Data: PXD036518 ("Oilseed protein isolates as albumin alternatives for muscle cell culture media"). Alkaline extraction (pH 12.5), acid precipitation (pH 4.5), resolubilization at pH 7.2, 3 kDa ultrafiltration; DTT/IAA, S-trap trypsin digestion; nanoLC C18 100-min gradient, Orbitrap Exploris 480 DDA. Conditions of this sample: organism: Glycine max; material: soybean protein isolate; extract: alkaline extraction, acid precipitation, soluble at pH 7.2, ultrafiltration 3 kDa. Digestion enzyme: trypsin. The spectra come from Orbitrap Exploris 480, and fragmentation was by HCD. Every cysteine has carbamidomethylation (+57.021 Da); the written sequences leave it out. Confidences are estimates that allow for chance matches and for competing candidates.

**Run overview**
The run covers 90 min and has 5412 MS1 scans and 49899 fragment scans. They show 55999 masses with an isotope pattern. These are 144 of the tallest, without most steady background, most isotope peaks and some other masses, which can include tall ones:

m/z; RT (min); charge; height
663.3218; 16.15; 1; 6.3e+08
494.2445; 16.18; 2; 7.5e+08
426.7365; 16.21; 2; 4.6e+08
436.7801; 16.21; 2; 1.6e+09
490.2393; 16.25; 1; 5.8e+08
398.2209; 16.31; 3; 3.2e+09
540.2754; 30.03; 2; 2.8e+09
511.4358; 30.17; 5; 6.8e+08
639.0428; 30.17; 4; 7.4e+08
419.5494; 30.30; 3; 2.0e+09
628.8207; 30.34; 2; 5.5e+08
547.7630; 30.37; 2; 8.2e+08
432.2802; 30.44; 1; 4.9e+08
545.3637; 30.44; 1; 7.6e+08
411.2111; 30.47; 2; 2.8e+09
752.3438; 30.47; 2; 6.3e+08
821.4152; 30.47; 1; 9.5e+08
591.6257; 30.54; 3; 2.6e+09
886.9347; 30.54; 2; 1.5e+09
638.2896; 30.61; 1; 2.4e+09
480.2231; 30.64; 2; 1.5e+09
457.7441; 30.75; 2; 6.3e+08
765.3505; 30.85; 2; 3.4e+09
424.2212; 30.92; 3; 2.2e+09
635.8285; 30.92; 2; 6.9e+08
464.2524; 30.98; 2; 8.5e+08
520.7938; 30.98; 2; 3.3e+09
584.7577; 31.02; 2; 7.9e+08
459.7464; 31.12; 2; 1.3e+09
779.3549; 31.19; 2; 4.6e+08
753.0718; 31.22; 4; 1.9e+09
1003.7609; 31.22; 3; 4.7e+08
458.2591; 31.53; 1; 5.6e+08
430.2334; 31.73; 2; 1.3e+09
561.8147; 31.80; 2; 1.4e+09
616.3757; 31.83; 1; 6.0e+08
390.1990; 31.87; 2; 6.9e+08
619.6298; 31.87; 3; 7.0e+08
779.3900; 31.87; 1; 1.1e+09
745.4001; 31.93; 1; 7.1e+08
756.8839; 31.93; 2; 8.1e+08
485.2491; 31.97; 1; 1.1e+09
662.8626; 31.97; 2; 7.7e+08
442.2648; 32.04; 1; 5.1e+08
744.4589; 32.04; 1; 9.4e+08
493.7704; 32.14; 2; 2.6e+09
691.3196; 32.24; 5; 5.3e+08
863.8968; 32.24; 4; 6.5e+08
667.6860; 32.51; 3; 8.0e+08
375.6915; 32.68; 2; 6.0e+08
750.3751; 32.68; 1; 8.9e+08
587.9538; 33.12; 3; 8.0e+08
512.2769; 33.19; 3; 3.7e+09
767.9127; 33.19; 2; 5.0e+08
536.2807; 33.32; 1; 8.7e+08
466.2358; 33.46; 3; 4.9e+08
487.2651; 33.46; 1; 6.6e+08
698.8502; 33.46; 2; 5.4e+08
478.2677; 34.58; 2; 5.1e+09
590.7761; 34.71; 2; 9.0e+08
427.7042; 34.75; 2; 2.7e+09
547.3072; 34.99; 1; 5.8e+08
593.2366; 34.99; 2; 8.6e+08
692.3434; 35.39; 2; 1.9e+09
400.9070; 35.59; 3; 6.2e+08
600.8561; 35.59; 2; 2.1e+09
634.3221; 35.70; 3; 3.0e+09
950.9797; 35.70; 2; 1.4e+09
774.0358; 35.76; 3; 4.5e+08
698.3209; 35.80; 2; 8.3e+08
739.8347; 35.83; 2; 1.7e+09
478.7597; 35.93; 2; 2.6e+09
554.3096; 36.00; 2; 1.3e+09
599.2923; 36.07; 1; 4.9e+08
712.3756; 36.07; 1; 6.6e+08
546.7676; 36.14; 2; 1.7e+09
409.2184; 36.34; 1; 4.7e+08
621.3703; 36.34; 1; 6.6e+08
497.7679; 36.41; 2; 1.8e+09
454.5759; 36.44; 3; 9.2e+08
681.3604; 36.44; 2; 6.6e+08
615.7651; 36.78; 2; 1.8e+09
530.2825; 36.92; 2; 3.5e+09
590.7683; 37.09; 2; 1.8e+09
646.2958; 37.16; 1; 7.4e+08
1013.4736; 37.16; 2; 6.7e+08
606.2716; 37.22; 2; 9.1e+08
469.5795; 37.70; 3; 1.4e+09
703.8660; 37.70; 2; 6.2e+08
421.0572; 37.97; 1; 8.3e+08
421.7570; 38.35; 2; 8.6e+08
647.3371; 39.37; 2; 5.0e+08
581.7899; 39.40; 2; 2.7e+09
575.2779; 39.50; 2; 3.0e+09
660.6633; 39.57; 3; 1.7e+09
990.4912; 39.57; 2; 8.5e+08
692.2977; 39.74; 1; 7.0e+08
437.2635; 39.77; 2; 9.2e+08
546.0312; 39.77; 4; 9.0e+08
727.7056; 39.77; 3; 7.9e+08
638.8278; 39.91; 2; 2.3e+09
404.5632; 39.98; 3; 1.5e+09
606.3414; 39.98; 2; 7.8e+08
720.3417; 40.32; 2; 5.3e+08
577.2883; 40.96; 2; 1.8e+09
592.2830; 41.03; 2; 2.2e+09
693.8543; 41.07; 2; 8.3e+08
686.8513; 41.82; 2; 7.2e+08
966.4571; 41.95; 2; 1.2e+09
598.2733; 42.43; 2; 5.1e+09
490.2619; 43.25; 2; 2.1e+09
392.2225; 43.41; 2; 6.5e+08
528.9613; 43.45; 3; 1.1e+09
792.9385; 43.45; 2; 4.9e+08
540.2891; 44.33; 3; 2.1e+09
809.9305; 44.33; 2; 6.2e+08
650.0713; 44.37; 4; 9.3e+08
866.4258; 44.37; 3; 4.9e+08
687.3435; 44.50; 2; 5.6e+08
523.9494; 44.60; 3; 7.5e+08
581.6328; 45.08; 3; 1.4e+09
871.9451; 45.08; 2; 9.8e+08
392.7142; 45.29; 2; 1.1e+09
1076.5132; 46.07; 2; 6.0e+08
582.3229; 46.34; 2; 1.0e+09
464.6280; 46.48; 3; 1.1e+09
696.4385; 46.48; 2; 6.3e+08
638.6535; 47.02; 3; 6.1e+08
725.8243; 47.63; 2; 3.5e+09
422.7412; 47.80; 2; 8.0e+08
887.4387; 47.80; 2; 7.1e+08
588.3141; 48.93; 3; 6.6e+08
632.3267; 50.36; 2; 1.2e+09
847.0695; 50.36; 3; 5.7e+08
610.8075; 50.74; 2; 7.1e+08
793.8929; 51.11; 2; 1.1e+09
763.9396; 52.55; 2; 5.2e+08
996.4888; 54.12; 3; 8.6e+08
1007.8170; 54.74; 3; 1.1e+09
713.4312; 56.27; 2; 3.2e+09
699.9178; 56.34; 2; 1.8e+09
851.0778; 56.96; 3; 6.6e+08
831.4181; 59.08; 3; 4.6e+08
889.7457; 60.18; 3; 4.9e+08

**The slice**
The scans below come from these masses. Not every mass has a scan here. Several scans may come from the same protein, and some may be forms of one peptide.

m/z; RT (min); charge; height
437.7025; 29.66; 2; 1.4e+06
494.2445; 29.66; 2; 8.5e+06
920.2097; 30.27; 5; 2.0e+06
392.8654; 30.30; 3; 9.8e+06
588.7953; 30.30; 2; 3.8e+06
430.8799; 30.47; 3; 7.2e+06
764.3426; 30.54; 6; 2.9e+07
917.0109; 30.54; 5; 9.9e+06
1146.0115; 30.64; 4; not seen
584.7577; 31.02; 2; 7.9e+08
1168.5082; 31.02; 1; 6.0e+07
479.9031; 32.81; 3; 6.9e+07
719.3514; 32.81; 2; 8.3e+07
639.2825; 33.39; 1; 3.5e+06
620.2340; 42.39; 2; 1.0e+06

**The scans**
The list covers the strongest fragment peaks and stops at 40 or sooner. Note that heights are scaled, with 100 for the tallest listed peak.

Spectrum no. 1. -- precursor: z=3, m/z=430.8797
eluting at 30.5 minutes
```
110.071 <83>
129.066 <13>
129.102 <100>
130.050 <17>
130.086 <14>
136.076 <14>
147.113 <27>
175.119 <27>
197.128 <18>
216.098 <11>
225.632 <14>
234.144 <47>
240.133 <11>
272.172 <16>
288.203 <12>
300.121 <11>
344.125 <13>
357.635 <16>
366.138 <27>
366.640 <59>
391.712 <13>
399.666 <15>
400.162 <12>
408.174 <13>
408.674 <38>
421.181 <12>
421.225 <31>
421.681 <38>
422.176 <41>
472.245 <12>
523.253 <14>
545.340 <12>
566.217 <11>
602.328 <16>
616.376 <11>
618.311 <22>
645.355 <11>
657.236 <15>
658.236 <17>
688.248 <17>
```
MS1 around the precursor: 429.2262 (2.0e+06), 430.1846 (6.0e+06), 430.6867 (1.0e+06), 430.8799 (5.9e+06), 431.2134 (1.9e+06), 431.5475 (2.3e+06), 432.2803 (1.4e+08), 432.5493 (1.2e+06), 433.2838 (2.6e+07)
Fragment assignments:
ion	m/z
y1	175.119
y2	288.203
y4	545.340
y5	616.376
b2	216.098
y8-H2O^2	472.245
b6-NH3	658.236
Shortlist:
1. NTNEDTAEKLR 0.85
2. another sequence or form 0.15
From: Glycinin G5 (GY5, P04347)

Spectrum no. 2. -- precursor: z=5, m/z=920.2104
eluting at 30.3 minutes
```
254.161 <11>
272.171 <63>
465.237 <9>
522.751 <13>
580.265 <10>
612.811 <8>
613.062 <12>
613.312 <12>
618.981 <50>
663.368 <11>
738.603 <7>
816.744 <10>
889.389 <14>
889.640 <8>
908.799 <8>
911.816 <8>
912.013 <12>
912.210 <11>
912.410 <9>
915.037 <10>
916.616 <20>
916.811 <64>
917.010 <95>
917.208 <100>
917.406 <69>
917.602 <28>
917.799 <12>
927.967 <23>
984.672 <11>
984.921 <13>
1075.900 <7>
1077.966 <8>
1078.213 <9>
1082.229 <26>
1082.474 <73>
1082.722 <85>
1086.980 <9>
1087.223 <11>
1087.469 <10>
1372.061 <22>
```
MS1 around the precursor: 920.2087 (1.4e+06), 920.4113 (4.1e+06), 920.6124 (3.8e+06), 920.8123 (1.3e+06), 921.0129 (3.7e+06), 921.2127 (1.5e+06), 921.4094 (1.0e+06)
Fragment assignments:
ion	m/z
y2	272.171
y15^2	927.967
y15^3	618.981
y20^3	816.744
b2	254.161
b6	663.368
b8^2	465.237
b9^2	522.751
b10^2	580.265
b23^2	1372.061
b23^3	915.037
p-H2O^5	916.616
p-NH3^5	916.811
p-NH3^5 13C	917.010
p-NH3^5 13C2	917.208
p-NH3^5 13C3	917.406
Shortlist:
1. RPSHGKHEDDEDEDEEEDQPRPDHPPQRP(+15.99)SRPEQQEPR 0.05
2. RPSHGKHEDDEDEDEEEDQPRPDHPPQRPSRP(+15.99)EQQEPR 0.05
3. RPSHGKHEDDEDEDEEEDQPRPDHP(+15.99)PQRPSRPEQQEPR 0.05
4. RPSHGKHEDDEDEDEEEDQPRPDHPP(+15.99)QRPSRPEQQEPR 0.05
5. another sequence or form 0.80
These differ only in where the modification sits.
From: Glycinin G5 (GY5, P04347), if the peptide is right

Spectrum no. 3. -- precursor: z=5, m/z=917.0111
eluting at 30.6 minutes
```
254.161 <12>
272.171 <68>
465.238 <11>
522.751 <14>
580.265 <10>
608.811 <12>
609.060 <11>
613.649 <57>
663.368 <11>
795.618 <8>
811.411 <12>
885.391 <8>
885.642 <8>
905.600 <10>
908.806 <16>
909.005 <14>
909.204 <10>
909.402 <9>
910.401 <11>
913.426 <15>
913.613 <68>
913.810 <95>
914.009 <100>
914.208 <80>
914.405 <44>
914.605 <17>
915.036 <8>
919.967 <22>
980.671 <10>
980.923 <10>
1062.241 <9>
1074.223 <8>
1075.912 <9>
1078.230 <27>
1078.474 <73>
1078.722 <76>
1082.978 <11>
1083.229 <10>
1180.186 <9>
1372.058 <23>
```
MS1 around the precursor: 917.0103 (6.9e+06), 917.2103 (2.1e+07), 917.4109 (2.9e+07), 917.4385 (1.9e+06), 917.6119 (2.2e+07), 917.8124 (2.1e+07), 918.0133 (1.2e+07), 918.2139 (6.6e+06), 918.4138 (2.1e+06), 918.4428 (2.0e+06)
Fragment assignments:
ion	m/z
y2	272.171
y15^2	919.967
y15^3	613.649
y20^3	811.411
b2	254.161
b6	663.368
b8^2	465.238
b9^2	522.751
b10^2	580.265
b23^2	1372.058
b23^3	915.036
p-NH3^5	913.613
p-NH3^5 13C	913.810
p-NH3^5 13C2	914.009
p-NH3^5 13C3	914.208
Shortlist:
1. RPSHGKHEDDEDEDEEEDQPRPDHPPQRPSRPEQQEPR 0.60
2. another sequence or form 0.40
From: Glycinin G5 (GY5, P04347), if the peptide is right

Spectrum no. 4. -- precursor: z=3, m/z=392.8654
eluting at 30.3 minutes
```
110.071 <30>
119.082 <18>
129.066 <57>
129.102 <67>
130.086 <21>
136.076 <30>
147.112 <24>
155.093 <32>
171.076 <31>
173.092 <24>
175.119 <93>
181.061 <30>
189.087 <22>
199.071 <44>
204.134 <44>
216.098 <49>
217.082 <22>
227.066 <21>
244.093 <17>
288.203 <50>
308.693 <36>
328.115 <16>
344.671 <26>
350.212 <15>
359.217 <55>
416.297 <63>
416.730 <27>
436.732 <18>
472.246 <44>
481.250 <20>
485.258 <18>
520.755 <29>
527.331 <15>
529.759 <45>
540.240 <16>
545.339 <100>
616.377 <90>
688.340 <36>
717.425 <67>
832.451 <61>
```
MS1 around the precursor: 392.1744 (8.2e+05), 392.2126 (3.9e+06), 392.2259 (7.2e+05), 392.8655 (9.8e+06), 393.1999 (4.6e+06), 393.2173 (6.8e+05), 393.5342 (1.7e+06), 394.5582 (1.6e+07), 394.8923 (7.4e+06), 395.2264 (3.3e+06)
Relative to scan 1, the neutral mass is about 114.04 Da lighter. Recurring here: that scan's y1, y2, y4 and y5.
Fragment assignments:
ion	m/z
y1	175.119
y2	288.203
y3	416.297
y4	545.339
y5	616.377
y5^2	308.693
y6	717.425
y6^2	359.217
y7	832.451
y7^2	416.730
y8^2	481.250
b2	216.098
y4-H2O	527.331
y6-H2O^2	350.212
y8-H2O^2	472.246
y9-NH3^2	529.759
b2-NH3	199.071
b3-NH3	328.115
internal-TA	173.092
internal-DT-CO	189.087
internal-DT	217.082
internal-NE	244.093
Shortlist:
1. TNEDTAEKLR 0.99
From: Glycinin G5 (GY5, P04347)

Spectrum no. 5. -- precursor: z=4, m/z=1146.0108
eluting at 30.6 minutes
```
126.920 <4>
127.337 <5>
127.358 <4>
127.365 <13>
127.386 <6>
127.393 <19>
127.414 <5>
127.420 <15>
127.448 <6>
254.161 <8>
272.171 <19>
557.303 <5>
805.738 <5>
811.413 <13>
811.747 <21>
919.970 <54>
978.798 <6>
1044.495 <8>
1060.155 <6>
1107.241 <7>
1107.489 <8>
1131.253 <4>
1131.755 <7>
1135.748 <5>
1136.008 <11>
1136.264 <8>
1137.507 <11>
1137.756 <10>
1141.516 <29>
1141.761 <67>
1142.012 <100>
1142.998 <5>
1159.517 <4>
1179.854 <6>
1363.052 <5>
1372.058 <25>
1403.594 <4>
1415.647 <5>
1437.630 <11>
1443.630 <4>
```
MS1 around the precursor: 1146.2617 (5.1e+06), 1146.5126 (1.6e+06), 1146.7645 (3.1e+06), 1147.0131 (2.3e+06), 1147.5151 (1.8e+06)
Fragment assignments:
ion	m/z
y2	272.171
y15^2	919.970
y20^3	811.413
y24^3	978.798
y26^3	1060.155
y28^3	1141.516
y29^3	1179.854
b2	254.161
b9	1044.495
b10	1159.517
b12	1403.594
b23^2	1372.058
b23-H2O^2	1363.052
p-NH3^4	1141.761
y20^3 13C	811.747
p-NH3^4 13C	1142.012
Shortlist:
1. RPSHGKHEDDEDEDEEEDQPRPDHPPQRPSRPEQQEPR 0.60
2. another sequence or form 0.40
From: Glycinin G5 (GY5, P04347), if the peptide is right

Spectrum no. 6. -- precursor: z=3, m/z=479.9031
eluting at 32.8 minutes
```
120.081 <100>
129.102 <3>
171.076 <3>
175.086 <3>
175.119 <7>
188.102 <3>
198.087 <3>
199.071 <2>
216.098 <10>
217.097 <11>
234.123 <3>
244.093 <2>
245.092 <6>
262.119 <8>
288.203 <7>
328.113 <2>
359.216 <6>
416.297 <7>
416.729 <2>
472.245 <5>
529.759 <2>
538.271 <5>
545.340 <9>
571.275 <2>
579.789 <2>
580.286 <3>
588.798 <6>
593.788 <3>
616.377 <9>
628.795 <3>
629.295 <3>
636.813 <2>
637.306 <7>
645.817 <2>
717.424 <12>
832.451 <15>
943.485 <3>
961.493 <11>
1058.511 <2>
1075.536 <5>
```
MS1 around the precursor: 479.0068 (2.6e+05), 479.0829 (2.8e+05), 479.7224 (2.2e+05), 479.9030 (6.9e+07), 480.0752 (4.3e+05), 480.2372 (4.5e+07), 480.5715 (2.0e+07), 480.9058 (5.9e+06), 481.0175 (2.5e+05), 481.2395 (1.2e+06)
Against scan 1, this peptide measures about 147.07 Da heavier. The peaks in common include scan 1's y1, y2, y4 and y5.
Fragment assignments:
ion	m/z
y1	175.119
y2	288.203
y3	416.297
y4	545.340
y5	616.377
y6	717.424
y6^2	359.216
y7	832.451
y7^2	416.729
y8	961.493
y9	1075.536
y9^2	538.271
y10^2	588.798
y11^2	645.817
b2	262.119
y8-H2O	943.485
y8-H2O^2	472.245
y9-NH3	1058.511
y9-NH3^2	529.759
y10-H2O^2	579.789
y10-NH3^2	580.286
y11-H2O^2	636.813
y11-NH3^2	637.306
b2-NH3	245.092
a2	234.123
internal-NT-CO	188.102
internal-NT-H2O	198.087
internal-NT	216.098
internal-NE	244.093
Imm-F	120.081
Shortlist:
1. FNTNEDTAEKLR 0.99
From: Glycinin G5 (GY5, P04347)

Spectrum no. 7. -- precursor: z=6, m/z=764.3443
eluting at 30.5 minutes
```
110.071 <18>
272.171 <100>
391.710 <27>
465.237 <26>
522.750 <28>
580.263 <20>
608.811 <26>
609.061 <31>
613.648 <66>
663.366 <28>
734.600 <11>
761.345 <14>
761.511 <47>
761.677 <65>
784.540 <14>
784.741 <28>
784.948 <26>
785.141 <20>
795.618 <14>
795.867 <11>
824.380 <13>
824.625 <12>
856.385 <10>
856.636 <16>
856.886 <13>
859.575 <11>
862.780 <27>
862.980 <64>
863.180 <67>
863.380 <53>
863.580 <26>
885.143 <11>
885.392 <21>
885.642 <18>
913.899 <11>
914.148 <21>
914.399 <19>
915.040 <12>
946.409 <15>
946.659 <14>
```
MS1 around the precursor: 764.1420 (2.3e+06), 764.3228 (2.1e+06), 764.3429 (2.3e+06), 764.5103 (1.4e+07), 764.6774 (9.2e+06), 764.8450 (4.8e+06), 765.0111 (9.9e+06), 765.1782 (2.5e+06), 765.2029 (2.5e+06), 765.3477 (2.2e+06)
Fragment assignments:
ion	m/z
y2	272.171
y15^3	613.648
b6	663.366
b8^2	465.237
b9^2	522.750
b10^2	580.263
b23^3	915.040
b7-H2O^2	391.710
p-H2O^6	761.345
p-NH3^6	761.511
Imm-H	110.071
p-NH3^6 13C	761.677
Shortlist:
1. RPSHGKHEDDEDEDEEEDQPRPDHPPQRPSRPEQQEPR 0.60
2. another sequence or form 0.40
From: Glycinin G5 (GY5, P04347), if the peptide is right

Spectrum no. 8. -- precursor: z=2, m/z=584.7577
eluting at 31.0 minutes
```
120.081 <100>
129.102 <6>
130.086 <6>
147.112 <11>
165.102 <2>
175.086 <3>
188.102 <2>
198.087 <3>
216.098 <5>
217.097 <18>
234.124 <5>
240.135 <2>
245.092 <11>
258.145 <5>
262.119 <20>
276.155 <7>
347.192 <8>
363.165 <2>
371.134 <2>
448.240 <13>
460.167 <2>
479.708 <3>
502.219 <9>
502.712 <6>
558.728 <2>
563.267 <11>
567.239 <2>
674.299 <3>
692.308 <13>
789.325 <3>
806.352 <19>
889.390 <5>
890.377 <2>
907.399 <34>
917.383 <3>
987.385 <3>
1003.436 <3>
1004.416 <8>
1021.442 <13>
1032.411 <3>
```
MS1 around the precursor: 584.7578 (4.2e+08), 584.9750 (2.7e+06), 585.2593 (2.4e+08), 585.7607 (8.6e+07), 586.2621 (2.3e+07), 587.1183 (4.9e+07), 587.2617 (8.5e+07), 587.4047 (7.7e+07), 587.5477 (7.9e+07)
Relative to scan 6, the neutral mass is about 269.19 Da lighter. The peaks in common include that scan's b2. Moved by the same mass: that scan's y3 to 147.112 (y1 here), y4 to 276.155 (y2 here), y5 to 347.192 (y3 here), y6 to 448.240 (y4 here), y7 to 563.267 (y5 here).
Fragment assignments:
ion	m/z
y1	147.112
y2	276.155
y3	347.192
y4	448.240
y5	563.267
y6	692.308
y7	806.352
y8	907.399
y9	1021.442
b2	262.119
b3	363.165
y1-H2O	129.102
y1-NH3	130.086
y2-H2O	258.145
y6-H2O	674.299
y7-NH3	789.325
y8-H2O	889.390
y8-NH3	890.377
y9-H2O	1003.436
y9-NH3	1004.416
y9-H2O^2	502.219
y9-NH3^2	502.712
b2-NH3	245.092
a2	234.124
internal-NT-CO	188.102
internal-NT-H2O	198.087
internal-NT	216.098
internal-TNED	460.167
Imm-F	120.081
Shortlist:
1. FNTNEDTAEK 0.99
From: Glycinin G5 (GY5, P04347)

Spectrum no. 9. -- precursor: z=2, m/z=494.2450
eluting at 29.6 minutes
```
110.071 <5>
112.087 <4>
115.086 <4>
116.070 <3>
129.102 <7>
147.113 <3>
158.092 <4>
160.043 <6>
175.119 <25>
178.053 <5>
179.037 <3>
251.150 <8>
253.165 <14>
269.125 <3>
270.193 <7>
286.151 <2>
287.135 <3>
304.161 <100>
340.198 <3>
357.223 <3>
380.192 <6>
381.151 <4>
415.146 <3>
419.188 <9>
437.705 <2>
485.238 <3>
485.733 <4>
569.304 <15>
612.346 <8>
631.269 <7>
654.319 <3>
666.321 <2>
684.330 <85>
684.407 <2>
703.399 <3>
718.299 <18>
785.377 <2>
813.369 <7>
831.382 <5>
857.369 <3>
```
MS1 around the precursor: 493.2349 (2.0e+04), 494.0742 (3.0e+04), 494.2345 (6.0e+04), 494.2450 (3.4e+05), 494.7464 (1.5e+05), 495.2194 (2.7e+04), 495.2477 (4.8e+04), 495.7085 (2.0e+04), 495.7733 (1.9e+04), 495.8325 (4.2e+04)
Fragment assignments:
ion	m/z
y1	175.119
y2	304.161
y3	419.188
y5	631.269
y6	718.299
y7^2	437.705
b2	270.193
b3	357.223
b5	569.304
b6	684.330
b7	813.369
y1-NH3	158.092
y2-H2O	286.151
y2-NH3	287.135
y7-NH3	857.369
b2-NH3	253.165
b3-NH3	340.198
b6-H2O	666.321
a7	785.377
p-H2O^2	485.238
p-NH3^2	485.733
internal-SPDD	415.146
Imm-R-NH3	112.087
Shortlist:
1. LRSPDDER 0.99
From: Glycinin G5 (GY5, P04347)

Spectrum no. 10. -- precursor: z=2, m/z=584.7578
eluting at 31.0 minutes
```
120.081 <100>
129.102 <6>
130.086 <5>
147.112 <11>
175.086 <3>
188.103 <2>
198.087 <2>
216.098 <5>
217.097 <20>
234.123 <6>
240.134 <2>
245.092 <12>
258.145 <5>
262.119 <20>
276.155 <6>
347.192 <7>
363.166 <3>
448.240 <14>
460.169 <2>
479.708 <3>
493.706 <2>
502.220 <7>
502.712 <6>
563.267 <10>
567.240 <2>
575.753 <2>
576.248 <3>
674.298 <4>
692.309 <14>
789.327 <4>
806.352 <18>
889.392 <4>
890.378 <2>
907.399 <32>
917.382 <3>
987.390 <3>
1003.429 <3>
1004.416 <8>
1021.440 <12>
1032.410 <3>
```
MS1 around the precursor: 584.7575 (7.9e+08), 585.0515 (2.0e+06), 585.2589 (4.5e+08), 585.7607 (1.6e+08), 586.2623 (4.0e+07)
The same precursor as scan 8 and at about the same time. The peaks in common include that scan's y2, y3, y4, y5, y6, y7, y8 and y9.
Fragment assignments:
ion	m/z
y1	147.112
y2	276.155
y3	347.192
y4	448.240
y5	563.267
y6	692.309
y7	806.352
y8	907.399
y9	1021.440
b2	262.119
b3	363.166
y1-H2O	129.102
y1-NH3	130.086
y2-H2O	258.145
y6-H2O	674.298
y7-NH3	789.327
y8-H2O	889.392
y8-NH3	890.378
y9-H2O	1003.429
y9-NH3	1004.416
y9-H2O^2	502.220
y9-NH3^2	502.712
b2-NH3	245.092
a2	234.123
p-H2O^2	575.753
p-NH3^2	576.248
internal-NT-CO	188.103
internal-NT-H2O	198.087
internal-NT	216.098
internal-TNED	460.169
Imm-F	120.081
Shortlist:
1. FNTNEDTAEK 0.99
From: Glycinin G5 (GY5, P04347)

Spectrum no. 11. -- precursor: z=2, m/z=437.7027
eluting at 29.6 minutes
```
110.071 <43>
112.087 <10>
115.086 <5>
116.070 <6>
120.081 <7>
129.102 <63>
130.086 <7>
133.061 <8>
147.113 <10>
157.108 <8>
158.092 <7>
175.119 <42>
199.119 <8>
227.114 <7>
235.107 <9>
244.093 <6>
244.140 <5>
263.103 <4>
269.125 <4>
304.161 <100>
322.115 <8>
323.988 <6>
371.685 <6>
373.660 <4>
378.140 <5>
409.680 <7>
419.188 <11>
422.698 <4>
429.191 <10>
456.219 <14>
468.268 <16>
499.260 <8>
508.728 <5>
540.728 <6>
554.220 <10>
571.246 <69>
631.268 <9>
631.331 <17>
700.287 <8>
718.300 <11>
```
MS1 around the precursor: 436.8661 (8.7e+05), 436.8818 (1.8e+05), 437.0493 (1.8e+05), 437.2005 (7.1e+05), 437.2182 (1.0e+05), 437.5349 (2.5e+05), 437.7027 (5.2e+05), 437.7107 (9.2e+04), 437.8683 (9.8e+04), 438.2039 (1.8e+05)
Against scan 9, the neutral mass is about 113.08 Da lighter. The two peak together, so the shorter may have broken off the longer in the ion source. Shared peaks include that scan's y1, y2, y3, y5 and y6. Shifted by that mass: scan 9's b3 to 244.140 (b2 here), b5 to 456.219 (b4 here), b6 to 571.246 (b5 here), b7 to 700.287 (b6 here).
Fragment assignments:
ion	m/z
y1	175.119
y2	304.161
y3	419.188
y5	631.268
y6	718.300
b2	244.140
b4	456.219
b5	571.246
b6	700.287
y1-H2O	157.108
y1-NH3	158.092
b2-NH3	227.114
b5-NH3	554.220
p-NH3^2	429.191
Imm-R-NH3	112.087
Shortlist:
1. RSPDDER 0.98
From: Glycinin G5 (GY5, P04347)

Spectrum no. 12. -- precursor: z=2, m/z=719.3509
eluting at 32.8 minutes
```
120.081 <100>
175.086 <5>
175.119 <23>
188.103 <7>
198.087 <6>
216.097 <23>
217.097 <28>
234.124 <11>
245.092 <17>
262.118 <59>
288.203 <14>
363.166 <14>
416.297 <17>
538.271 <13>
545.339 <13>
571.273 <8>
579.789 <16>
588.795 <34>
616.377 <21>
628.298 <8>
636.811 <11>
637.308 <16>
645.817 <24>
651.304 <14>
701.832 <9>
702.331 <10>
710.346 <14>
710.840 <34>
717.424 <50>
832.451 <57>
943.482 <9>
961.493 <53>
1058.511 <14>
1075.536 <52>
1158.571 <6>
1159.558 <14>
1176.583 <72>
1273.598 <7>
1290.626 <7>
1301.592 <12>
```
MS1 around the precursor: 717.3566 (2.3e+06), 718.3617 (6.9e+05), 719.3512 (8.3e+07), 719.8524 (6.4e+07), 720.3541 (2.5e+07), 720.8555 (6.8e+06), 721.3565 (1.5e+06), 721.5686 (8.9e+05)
The same neutral mass as scan 6, in a different charge state and at about the same time. Recurring here: that scan's y5, y6, y7, y8, y9, y9^2, y10^2 and y11^2.
Fragment assignments:
ion	m/z
y1	175.119
y2	288.203
y3	416.297
y4	545.339
y5	616.377
y6	717.424
y7	832.451
y8	961.493
y9	1075.536
y9^2	538.271
y10	1176.583
y10^2	588.795
y11	1290.626
y11^2	645.817
b2	262.118
b3	363.166
y8-H2O	943.482
y9-NH3	1058.511
y10-H2O	1158.571
y10-NH3	1159.558
y10-H2O^2	579.789
y11-NH3	1273.598
y11-H2O^2	636.811
y11-NH3^2	637.308
b2-NH3	245.092
a2	234.124
p-H2O^2	710.346
p-NH3^2	710.840
internal-NT-CO	188.103
internal-NT-H2O	198.087
internal-NT	216.097
Imm-F	120.081
Shortlist:
1. FNTNEDTAEKLR 0.99
From: Glycinin G5 (GY5, P04347)

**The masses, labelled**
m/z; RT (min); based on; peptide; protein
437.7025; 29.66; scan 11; RSPDDER; GY5
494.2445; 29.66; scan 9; LRSPDDER; GY5
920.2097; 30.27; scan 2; RPSHGKHEDDEDEDEEEDQPRPDHPPQRP(+15.99)SRPEQQEPR (only a guess); GY5, if the peptide is right
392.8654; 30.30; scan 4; TNEDTAEKLR; GY5
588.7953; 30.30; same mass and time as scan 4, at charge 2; TNEDTAEKLR; GY5
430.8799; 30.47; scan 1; NTNEDTAEKLR; GY5
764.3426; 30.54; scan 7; RPSHGKHEDDEDEDEEEDQPRPDHPPQRPSRPEQQEPR (uncertain); GY5, if the peptide is right
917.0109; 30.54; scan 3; RPSHGKHEDDEDEDEEEDQPRPDHPPQRPSRPEQQEPR (uncertain); GY5, if the peptide is right
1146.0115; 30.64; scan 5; RPSHGKHEDDEDEDEEEDQPRPDHPPQRPSRPEQQEPR (uncertain); GY5, if the peptide is right
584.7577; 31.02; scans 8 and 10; FNTNEDTAEK; GY5
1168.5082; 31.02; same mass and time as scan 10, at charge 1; FNTNEDTAEK; GY5
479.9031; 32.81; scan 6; FNTNEDTAEKLR; GY5
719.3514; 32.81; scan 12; FNTNEDTAEKLR; GY5
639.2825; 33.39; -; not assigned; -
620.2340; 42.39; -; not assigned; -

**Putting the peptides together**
- Scans 1, 4, 6, 8, 9, 10, 11 and 12: 6 peptides of Glycinin G5 (GY5, P04347). These scans cover residues 241-258 of its 516 residues. Scans 2, 3, 5 and 7 may belong here too.